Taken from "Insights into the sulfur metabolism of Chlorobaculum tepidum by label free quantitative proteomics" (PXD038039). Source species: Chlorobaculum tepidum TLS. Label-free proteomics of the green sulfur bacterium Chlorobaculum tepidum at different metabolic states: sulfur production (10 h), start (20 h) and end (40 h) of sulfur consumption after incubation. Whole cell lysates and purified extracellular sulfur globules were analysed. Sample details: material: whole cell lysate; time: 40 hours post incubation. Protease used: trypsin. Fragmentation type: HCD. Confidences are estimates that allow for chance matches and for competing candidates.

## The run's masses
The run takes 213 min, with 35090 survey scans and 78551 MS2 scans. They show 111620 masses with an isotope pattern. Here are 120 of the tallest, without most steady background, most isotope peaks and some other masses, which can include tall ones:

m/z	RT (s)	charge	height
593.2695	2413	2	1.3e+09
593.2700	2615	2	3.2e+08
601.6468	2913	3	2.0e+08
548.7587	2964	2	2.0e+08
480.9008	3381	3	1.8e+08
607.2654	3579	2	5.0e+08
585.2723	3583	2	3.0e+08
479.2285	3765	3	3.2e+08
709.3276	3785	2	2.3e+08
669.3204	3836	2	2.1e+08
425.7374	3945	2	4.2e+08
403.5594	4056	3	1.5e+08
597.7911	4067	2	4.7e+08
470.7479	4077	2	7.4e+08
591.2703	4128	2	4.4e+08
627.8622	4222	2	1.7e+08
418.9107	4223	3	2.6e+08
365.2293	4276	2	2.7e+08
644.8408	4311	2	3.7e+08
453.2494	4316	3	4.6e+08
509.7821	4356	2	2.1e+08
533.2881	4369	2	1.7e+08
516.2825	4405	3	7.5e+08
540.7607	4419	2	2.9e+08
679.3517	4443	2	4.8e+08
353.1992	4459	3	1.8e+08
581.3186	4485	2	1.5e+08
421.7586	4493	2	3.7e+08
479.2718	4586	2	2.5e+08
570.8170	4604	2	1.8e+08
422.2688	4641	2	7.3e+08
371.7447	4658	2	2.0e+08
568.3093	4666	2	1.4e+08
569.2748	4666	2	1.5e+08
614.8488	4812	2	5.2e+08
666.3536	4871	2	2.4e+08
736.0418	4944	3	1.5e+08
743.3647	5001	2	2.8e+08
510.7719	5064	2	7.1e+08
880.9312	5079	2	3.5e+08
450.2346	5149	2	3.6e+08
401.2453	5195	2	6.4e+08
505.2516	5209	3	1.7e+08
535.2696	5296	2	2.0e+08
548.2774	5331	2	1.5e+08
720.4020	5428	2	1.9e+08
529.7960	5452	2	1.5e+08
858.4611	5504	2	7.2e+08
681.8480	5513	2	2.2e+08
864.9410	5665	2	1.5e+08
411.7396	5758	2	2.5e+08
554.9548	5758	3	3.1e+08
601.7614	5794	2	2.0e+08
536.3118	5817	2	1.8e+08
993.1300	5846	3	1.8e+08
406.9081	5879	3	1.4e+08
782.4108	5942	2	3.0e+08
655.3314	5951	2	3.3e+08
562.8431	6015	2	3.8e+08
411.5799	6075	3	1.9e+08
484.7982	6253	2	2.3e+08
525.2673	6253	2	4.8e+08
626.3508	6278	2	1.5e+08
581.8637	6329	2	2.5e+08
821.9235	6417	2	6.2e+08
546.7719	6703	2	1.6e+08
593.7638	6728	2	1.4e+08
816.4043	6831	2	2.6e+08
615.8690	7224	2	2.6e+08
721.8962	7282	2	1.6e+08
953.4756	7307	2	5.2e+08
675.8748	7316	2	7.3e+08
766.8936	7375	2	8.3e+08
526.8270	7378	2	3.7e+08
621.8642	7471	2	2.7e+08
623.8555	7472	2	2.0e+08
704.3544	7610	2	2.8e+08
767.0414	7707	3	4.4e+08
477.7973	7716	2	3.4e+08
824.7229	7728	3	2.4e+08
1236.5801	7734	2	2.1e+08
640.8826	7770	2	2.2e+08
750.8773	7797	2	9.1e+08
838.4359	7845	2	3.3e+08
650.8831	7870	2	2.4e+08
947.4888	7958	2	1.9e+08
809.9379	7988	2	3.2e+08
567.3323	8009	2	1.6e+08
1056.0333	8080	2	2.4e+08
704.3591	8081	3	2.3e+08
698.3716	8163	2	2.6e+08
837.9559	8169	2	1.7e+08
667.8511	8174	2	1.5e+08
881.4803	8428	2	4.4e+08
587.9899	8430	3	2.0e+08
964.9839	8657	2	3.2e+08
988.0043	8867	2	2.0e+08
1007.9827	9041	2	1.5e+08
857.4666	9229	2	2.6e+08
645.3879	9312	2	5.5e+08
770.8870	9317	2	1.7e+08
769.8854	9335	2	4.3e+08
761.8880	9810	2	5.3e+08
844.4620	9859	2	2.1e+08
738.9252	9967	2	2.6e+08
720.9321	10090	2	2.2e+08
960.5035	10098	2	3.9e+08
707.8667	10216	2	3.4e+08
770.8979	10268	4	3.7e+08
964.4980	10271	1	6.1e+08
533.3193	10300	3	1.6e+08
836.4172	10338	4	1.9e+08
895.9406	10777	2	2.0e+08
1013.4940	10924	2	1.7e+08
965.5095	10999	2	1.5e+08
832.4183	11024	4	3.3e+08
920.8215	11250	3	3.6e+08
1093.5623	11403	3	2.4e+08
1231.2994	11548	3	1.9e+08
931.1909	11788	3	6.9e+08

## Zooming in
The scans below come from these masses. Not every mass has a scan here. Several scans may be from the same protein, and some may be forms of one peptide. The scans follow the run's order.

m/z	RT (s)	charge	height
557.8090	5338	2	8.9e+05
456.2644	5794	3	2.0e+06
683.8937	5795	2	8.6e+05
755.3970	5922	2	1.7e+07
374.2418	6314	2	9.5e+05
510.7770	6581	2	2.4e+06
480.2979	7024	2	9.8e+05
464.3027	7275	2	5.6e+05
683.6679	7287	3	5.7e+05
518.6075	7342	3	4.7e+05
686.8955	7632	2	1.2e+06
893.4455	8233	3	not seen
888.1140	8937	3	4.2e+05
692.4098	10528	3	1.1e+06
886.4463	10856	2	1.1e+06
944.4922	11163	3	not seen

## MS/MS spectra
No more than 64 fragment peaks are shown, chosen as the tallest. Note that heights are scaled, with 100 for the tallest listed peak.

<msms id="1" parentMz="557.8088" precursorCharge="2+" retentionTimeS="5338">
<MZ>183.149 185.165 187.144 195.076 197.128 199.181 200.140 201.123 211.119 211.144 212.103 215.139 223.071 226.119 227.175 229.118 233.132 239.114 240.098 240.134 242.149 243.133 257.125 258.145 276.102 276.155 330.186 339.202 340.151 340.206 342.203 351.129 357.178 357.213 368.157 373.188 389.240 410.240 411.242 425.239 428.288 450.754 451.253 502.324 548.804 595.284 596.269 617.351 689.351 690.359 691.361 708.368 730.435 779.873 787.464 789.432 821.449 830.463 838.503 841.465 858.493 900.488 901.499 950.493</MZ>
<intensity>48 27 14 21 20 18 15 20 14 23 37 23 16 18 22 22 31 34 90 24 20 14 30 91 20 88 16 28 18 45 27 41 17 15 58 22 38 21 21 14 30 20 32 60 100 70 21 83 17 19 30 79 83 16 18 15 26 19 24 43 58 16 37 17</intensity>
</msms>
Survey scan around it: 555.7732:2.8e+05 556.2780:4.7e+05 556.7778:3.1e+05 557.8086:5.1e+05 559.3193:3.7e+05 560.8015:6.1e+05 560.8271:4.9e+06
Matches:
* QQQLDLLEK (confidence 0.99)
Annotated peaks: 199.18 = LL-CO internal, 201.12 = LD-CO internal, 215.14 = LE-CO internal, 227.18 = LL internal, 229.12 = LD internal, 239.11 = b2-H2O, 240.10 = b2-NH3, 242.15 = QL internal, 243.13 = LE internal, 257.13 = b2, 258.15 = y2-H2O, 276.16 = y2, 342.20 = LDL internal, 357.18 = QLD internal, 368.16 = b3-NH3, 389.24 = y3, 502.32 = y4, 548.80 = precursor-H2O++, 595.28 = b5-H2O, 596.27 = b5-NH3, 617.35 = y5, 708.37 = b6-H2O, 730.44 = y6, 821.45 = b7-H2O, 841.47 = y7-NH3, 858.49 = y7, 950.49 = b8-H2O

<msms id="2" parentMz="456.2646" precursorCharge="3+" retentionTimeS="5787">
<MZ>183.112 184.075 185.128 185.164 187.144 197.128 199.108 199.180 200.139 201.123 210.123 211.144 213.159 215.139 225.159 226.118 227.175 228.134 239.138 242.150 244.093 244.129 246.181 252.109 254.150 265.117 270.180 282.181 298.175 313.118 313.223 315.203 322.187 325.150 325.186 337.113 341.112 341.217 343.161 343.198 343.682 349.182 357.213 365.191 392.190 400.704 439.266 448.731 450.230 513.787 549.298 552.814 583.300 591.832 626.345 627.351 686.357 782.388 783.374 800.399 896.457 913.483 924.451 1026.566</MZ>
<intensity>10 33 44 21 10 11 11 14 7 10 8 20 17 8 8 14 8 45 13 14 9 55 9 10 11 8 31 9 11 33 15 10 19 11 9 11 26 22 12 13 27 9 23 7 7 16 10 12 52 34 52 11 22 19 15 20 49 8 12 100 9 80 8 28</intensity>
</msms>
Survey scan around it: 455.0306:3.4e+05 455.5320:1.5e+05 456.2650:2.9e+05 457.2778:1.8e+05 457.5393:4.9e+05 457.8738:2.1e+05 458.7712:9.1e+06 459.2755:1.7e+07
Matches:
* IAGVILNHVTSSR (confidence 0.99)
Annotated peaks: 183.11 = VT-H2O internal, 185.13 = b2, 185.16 = VI-CO internal, 199.18 = IL-CO internal, 200.14 = LN-CO internal, 201.12 = VT internal, 213.16 = VI internal, 227.18 = IL internal, 228.13 = LN internal, 242.15 = b3, 252.11 = NH internal, 270.18 = GVI internal, 313.22 = a4, 341.22 = b4, 343.68 = y6++, 349.18 = y3, 365.19 = LNH internal, 392.19 = y7-NH3++, 400.70 = y7++, 448.73 = y8-NH3++, 450.23 = y4, 513.79 = y9++, 549.30 = y5, 591.83 = y11++, 627.35 = y12++, 686.36 = y6, 782.39 = y7-H2O, 783.37 = y7-NH3, 800.40 = y7, 896.46 = y8-NH3, 913.48 = y8, 1026.57 = y9

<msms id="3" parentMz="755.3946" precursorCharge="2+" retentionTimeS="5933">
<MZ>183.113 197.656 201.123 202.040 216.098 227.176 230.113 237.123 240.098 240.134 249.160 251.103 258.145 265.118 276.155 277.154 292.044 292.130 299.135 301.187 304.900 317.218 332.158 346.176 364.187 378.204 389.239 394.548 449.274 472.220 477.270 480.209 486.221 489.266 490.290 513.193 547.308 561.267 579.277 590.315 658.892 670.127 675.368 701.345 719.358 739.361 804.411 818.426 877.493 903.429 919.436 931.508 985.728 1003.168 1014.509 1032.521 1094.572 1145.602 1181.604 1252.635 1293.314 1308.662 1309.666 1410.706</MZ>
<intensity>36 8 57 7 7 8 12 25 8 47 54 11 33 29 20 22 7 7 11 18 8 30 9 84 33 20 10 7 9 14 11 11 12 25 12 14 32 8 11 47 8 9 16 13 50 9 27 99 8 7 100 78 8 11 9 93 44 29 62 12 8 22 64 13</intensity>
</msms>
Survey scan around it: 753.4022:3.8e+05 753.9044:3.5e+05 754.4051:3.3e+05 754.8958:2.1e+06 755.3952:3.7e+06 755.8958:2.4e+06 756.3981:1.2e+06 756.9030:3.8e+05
Matches:
* VTGASYIVETGDGLK (confidence 0.99)
Annotated peaks: 183.11 = b2-H2O, 201.12 = b2, 216.10 = GAS internal, 230.11 = TGA internal, 240.13 = b3-H2O, 249.16 = YI-CO internal, 251.10 = SY internal, 258.15 = b3, 277.15 = YI internal, 317.22 = y3, 489.27 = y5, 561.27 = b6-H2O, 579.28 = b6, 590.32 = y6, 701.35 = y7-H2O, 719.36 = y7, 818.43 = y8, 931.51 = y9, 1094.57 = y10, 1181.60 = y11, 1252.64 = y12, 1309.67 = y13, 1410.71 = y14
Likely also present: VTYLIDEQGTIEK [z=2] - 276.16 = y2, 364.19 = b3, 389.24 = y3, 477.27 = b4, 490.29 = y4, 547.31 = y5, 675.37 = y6, 804.41 = y7, 919.44 = y8, 1032.52 = y9, 1145.60 = y10, 1308.66 = y11

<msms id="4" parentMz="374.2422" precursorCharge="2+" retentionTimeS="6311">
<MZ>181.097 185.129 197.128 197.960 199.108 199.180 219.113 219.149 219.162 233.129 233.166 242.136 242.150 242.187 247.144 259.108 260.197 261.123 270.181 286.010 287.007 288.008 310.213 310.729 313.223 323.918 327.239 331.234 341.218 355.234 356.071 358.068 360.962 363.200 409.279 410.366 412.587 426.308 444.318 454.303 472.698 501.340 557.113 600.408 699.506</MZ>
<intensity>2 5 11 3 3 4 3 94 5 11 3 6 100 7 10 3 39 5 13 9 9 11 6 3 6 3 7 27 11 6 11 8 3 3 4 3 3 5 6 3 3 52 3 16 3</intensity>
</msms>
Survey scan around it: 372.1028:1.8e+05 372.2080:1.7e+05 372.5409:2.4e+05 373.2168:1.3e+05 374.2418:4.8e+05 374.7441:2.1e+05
Matches:
* FVGLALK (confidence 0.99)
Annotated peaks: 185.13 = LA internal, 219.15 = a2, 242.15 = GLA internal, 242.19 = y2-H2O, 247.14 = b2, 260.20 = y2, 270.18 = VGL internal, 313.22 = y3-H2O, 331.23 = y3, 341.22 = VGLA internal, 355.23 = GLAL internal, 426.31 = y4-H2O, 444.32 = y4, 501.34 = y5, 600.41 = y6

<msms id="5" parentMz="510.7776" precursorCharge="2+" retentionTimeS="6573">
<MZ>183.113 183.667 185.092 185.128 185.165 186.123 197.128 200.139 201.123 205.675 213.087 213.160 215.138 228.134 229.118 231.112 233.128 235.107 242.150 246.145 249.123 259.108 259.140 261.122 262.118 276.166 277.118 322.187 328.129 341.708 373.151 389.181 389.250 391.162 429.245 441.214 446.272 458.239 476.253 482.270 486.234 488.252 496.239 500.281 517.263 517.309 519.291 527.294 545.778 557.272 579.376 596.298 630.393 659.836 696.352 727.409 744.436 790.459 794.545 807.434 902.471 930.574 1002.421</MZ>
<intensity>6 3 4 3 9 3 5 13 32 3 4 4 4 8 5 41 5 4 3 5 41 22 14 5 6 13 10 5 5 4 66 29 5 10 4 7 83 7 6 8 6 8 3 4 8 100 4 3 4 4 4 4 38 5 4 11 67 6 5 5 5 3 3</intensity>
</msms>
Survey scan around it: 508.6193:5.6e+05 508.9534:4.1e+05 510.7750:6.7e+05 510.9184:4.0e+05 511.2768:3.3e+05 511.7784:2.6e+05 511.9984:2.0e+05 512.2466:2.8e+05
Matches:
* EFNLAGITR (confidence 0.99)
Annotated peaks: 185.13 = LA internal, 197.13 = IT-H2O internal, 200.14 = NL-CO internal, 215.14 = IT internal, 228.13 = NL internal, 242.15 = LAG internal, 249.12 = a2, 259.11 = b2-H2O, 259.14 = y2-NH3, 262.12 = FN internal, 276.17 = y2, 277.12 = b2, 373.15 = b3-H2O, 389.25 = y3, 391.16 = b3, 429.25 = y4-NH3, 446.27 = y4, 486.23 = b4-H2O, 500.28 = y5-NH3, 517.31 = y5, 557.27 = b5-H2O, 630.39 = y6, 727.41 = y7-NH3, 744.44 = y7

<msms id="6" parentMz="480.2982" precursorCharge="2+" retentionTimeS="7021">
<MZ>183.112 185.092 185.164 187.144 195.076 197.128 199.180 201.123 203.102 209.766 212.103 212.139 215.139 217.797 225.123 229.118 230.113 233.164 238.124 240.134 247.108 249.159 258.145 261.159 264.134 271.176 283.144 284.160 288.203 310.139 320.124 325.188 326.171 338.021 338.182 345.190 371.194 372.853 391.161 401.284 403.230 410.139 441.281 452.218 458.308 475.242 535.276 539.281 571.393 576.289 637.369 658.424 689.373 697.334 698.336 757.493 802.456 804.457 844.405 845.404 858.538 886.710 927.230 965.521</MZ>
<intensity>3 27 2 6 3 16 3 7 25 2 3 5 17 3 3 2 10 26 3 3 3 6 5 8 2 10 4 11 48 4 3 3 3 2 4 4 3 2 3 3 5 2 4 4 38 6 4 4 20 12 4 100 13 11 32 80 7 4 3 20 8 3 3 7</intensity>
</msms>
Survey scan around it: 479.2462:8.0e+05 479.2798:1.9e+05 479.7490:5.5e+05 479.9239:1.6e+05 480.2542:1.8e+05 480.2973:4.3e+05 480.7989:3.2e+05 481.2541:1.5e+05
Matches:
* TTVSLGLLR (confidence 0.99)
Annotated peaks: 183.11 = TV-H2O internal, 185.09 = b2-H2O, 201.12 = TV internal, 203.10 = b2, 240.13 = SLG-H2O internal, 258.15 = SLG internal, 271.18 = y2-NH3, 284.16 = b3-H2O, 288.20 = y2, 371.19 = b4-H2O, 401.28 = y3, 441.28 = y4-NH3, 458.31 = y4, 571.39 = y5, 658.42 = y6, 757.49 = y7, 858.54 = y8

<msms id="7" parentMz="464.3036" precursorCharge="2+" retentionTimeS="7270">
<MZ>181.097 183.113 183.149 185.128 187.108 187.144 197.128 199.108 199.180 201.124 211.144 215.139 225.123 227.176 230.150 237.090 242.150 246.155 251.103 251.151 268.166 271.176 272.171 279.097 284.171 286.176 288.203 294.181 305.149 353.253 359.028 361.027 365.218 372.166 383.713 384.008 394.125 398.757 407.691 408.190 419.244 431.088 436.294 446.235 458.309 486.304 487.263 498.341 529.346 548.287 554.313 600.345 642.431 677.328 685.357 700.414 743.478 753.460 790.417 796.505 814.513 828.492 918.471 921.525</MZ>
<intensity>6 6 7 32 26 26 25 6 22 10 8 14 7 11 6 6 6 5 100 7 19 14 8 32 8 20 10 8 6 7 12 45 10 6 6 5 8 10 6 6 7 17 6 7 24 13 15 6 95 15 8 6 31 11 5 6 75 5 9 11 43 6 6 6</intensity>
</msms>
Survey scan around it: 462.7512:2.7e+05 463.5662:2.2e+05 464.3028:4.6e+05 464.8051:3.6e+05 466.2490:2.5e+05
Matches:
* IATLAAVLR (confidence 0.99)
Annotated peaks: 185.13 = b2, 242.15 = AAV internal, 268.17 = b3-H2O, 271.18 = y2-NH3, 286.18 = b3, 288.20 = y2, 398.76 = y8-H2O++, 458.31 = y4, 529.35 = y5, 642.43 = y6, 743.48 = y7, 796.51 = y8-H2O, 814.51 = y8
Likely also present: PTKFQLEEMLR [z=3] - 199.11 = b2, 419.24 = y3, 548.29 = y4, 677.33 = y5, 790.42 = y6, 918.47 = y7

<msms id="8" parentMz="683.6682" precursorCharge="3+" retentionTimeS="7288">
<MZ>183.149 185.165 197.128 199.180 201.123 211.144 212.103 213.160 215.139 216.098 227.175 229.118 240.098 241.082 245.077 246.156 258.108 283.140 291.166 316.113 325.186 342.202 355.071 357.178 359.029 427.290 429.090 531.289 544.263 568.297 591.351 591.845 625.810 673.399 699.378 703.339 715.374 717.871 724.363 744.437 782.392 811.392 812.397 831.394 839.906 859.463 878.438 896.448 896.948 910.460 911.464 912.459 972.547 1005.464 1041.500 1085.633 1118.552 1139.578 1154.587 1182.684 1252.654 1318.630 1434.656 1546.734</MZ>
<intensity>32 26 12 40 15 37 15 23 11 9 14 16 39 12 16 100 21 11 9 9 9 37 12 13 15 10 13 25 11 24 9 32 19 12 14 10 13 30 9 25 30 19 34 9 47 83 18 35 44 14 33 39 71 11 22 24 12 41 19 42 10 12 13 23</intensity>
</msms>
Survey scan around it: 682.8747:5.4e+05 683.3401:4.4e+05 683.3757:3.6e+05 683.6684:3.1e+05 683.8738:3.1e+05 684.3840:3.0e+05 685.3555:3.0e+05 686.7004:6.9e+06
Matches:
* EQLDEALDLYRGDGIDAR (confidence 0.99)
Annotated peaks: 240.10 = b2-H2O, 241.08 = b2-NH3, 246.16 = y2, 258.11 = b2, 316.11 = DEA internal, 342.20 = LDL internal, 357.18 = QLD internal, 531.29 = y5, 568.30 = y10++, 625.81 = y11++, 703.34 = y7, 717.87 = y13++, 782.39 = y14++, 831.39 = y15-NH3++, 839.91 = y15++, 896.45 = y16++, 896.95 = y16++ M+1, 1118.55 = y10-NH3
Likely also present: NAPLIDATLQGVR [z=2] - 283.14 = b3, 673.40 = y6, 744.44 = y7, 859.46 = y8, 972.55 = y9, 1085.63 = y10, 1182.68 = y11

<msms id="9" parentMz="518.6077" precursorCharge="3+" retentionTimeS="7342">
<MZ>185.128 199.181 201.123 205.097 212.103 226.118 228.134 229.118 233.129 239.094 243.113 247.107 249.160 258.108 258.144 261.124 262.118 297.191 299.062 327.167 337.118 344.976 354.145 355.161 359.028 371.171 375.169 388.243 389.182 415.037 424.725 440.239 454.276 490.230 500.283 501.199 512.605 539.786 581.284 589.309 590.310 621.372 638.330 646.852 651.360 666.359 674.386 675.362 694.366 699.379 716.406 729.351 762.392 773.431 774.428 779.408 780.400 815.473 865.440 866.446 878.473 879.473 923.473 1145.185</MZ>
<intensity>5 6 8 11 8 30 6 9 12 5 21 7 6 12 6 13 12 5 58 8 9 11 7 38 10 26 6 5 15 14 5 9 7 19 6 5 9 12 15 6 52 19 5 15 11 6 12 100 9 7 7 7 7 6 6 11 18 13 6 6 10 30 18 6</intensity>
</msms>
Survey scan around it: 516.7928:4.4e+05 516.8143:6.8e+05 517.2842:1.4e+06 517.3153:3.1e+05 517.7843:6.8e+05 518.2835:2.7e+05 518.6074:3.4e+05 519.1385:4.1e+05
Matches:
* GFGLTGREDGLLYR (confidence 0.90)
Annotated peaks: 205.10 = b2, 262.12 = b3, 512.61 = precursor-H2O+++, 539.79 = y9++, 590.31 = y10++, 621.37 = y5, 646.85 = y11++, 666.36 = y12-H2O++, 675.36 = y12++, 865.44 = y7, 866.45 = y7 M+1

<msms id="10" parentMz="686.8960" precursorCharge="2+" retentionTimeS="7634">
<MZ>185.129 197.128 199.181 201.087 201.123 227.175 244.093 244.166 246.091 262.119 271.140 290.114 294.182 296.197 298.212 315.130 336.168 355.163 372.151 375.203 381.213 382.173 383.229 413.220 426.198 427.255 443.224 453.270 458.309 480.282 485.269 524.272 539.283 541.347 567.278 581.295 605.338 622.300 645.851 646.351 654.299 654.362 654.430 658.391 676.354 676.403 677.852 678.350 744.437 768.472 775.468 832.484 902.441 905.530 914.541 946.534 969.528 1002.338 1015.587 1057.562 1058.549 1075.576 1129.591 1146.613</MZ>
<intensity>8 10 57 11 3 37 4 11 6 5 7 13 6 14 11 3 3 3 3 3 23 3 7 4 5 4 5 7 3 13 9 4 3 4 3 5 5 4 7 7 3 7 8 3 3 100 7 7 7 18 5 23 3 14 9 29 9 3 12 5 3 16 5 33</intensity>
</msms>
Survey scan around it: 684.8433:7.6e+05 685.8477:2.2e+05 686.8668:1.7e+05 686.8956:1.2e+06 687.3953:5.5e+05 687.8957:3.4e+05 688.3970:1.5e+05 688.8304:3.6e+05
Matches:
* LLAENGVPVVSFK (confidence 0.99)
Annotated peaks: 185.13 = LA internal, 197.13 = VP internal, 199.18 = a2, 201.09 = AE internal, 227.18 = b2, 244.09 = EN internal, 271.14 = NGV internal, 294.18 = y2, 296.20 = VPV internal, 298.21 = b3, 315.13 = AEN internal, 372.15 = AENG internal, 381.21 = y3, 383.23 = PVVS internal, 427.26 = b4, 480.28 = y4, 524.27 = b5-NH3, 581.30 = b6-NH3, 658.39 = y6-H2O, 676.40 = y6, 775.47 = y7, 946.53 = y9, 1057.56 = y10-H2O, 1058.55 = y10-NH3, 1075.58 = y10, 1129.59 = y11-NH3, 1146.61 = y11

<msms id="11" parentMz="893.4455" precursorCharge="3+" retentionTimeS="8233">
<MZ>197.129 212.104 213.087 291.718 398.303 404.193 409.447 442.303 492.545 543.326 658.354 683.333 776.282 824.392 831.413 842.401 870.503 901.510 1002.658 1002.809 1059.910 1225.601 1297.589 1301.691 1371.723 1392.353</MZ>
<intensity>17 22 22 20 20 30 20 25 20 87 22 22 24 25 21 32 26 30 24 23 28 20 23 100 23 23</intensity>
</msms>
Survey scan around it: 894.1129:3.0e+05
Matches:
* GVHTTTSSAM(+15.99)FQLPGGGYVIDTPGIR (confidence 0.60)
Annotated peaks: 212.10 = PGG internal, 543.33 = y5, 658.35 = y6, 824.39 = b9-H2O, 842.40 = b9, 870.50 = y8, 1301.69 = y13

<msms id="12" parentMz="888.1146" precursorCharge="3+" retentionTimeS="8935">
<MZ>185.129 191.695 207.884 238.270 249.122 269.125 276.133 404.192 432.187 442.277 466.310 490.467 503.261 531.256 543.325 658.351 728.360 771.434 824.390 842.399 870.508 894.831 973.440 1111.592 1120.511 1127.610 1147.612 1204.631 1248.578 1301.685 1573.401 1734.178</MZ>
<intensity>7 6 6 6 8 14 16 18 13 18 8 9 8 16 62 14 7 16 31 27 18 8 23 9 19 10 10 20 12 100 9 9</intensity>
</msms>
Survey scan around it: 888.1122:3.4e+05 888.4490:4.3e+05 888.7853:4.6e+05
Matches:
* GVHTTTSSAMFQLPGGGYVIDTPGIR (confidence 0.90)
Annotated peaks: 269.13 = PGGG internal, 276.13 = FQ internal, 432.19 = PGGGY internal, 442.28 = y4, 531.26 = PGGGYV internal, 543.33 = y5, 658.35 = y6, 771.43 = y7, 824.39 = b9-H2O, 842.40 = b9, 870.51 = y8, 973.44 = b10, 1120.51 = b11, 1147.61 = y11, 1204.63 = y12, 1248.58 = b12, 1301.69 = y13

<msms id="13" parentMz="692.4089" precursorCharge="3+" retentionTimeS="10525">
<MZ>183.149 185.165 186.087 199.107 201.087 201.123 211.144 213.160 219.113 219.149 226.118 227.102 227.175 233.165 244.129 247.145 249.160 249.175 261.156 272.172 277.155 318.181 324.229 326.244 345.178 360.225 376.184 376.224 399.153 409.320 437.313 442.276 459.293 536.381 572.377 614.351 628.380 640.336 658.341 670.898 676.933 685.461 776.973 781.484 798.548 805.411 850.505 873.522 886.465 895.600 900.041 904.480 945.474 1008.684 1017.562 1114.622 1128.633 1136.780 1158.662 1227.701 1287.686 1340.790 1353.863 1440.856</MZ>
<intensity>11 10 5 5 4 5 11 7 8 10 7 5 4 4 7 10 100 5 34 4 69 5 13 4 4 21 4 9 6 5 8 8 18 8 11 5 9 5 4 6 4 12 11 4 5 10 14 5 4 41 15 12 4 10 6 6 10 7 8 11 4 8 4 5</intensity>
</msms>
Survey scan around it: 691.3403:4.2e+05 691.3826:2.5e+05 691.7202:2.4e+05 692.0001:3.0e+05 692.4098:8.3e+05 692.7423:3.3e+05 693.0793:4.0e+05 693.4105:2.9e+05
Matches:
* YLVFAESEKLPLLIVVNK (confidence 0.99)
Annotated peaks: 183.15 = LP-CO internal, 185.17 = LV-CO internal, 201.09 = AE internal, 211.14 = LP internal, 213.16 = LV internal, 219.11 = FA internal, 219.15 = VF-CO internal, 227.18 = LL internal, 244.13 = y2-NH3, 247.15 = VF internal, 249.16 = a2, 261.16 = y2, 277.16 = b2, 318.18 = VFA internal, 324.23 = LPL internal, 326.24 = LIV internal, 345.18 = SEK internal, 360.23 = y3, 376.22 = b3, 437.31 = LPLL internal, 459.29 = y4, 536.38 = PLLIV internal, 572.38 = y5, 676.93 = y12++, 685.46 = y6, 776.97 = y14++, 798.55 = y7, 850.51 = y15++, 895.60 = y8, 900.04 = y16++, 1008.68 = y9, 1136.78 = y10

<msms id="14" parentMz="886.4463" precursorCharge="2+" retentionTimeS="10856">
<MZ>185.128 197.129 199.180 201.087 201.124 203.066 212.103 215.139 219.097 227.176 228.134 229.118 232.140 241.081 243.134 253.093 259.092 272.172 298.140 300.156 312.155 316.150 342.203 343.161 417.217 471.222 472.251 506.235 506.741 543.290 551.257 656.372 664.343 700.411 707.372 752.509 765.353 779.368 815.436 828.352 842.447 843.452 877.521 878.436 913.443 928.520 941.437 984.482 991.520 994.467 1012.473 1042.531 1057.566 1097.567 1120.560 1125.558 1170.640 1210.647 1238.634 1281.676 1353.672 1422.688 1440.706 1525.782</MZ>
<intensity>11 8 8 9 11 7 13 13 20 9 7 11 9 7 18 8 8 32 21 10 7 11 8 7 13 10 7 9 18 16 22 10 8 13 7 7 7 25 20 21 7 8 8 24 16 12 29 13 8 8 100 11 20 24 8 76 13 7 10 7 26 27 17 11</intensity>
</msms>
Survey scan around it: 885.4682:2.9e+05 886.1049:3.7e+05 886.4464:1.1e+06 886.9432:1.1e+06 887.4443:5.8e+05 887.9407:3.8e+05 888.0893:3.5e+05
Matches:
* ERYESYLALLDSLAE (confidence 0.90)
Annotated peaks: 201.09 = y2-H2O, 219.10 = y2, 298.14 = LDS-H2O internal, 316.15 = LDS internal, 342.20 = LLD internal, 471.22 = b7++, 506.74 = b8++, 828.35 = b6, 913.44 = a7, 941.44 = b7, 984.48 = a8, 994.47 = b8-H2O, 1012.47 = b8, 1097.57 = a9, 1125.56 = b9, 1210.65 = a10, 1238.63 = b10, 1353.67 = b11, 1422.69 = b12-H2O, 1440.71 = b12

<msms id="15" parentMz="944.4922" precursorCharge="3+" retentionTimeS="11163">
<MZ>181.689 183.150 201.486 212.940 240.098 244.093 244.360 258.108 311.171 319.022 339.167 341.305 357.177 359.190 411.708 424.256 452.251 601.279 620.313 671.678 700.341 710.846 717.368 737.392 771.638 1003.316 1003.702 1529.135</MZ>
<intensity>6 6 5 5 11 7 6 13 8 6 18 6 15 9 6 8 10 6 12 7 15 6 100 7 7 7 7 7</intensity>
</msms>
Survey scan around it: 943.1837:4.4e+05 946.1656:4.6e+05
Matches:
* EQVIVANIDQLVLITSFDDPPFNSR isolated at M+1 (confidence 0.55)
Annotated peaks: 240.10 = b2-H2O, 244.09 = DQ internal, 258.11 = b2, 339.17 = b3-H2O, 357.18 = b3, 359.19 = y6++, 452.25 = b4-H2O, 620.31 = y5, 700.34 = y6-NH3, 717.37 = y6, 737.39 = b7-NH3

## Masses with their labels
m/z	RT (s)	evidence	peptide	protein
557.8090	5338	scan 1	QQQLDLLEK	Uncharacterized protein (Q8KCP7)
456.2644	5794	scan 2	IAGVILNHVTSSR	dsrN
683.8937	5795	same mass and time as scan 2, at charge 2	IAGVILNHVTSSR	dsrN
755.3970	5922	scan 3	VTGASYIVETGDGLK	rsgA
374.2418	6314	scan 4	FVGLALK	dsrN
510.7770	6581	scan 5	EFNLAGITR	rsgA
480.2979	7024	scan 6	TTVSLGLLR	dsrN
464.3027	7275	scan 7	IATLAAVLR	Uncharacterized protein (Q8KCP7)
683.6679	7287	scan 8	EQLDEALDLYRGDGIDAR	Metal-binding protein (Q8KCS7)
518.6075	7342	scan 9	GFGLTGREDGLLYR	dsrN
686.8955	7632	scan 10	LLAENGVPVVSFK	dsrN
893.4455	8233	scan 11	GVHTTTSSAM(+15.99)FQLPGGGYVIDTPGIR (uncertain)	rsgA, if the peptide is right
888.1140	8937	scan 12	GVHTTTSSAMFQLPGGGYVIDTPGIR	rsgA
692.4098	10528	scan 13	YLVFAESEKLPLLIVVNK	rsgA
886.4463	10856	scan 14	ERYESYLALLDSLAE	rsgA
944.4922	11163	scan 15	EQVIVANIDQLVLITSFDDPPFNSR isolated at M+1 (uncertain)	rsgA, if the peptide is right

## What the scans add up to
- Scans 1 and 7: 2 peptides of Uncharacterized protein (CT1366, Q8KCP7). These scans cover residues 4-12 and 53-61 of its 90 residues.
- Scans 2, 4, 6, 9 and 10: 5 peptides of DsrN protein (dsrN, Q8KAB5). These scans cover residues 12-33, 141-153, 410-423 and 444-450 of its 460 residues.
- Scans 3, 5, 12, 13 and 14: 5 peptides of Small ribosomal subunit biogenesis GTPase RsgA (rsgA, Q8KC52). These scans cover residues 12-26, 121-138, 219-253 and 297-311 of its 311 residues. Scans 11 and 15 may belong here too.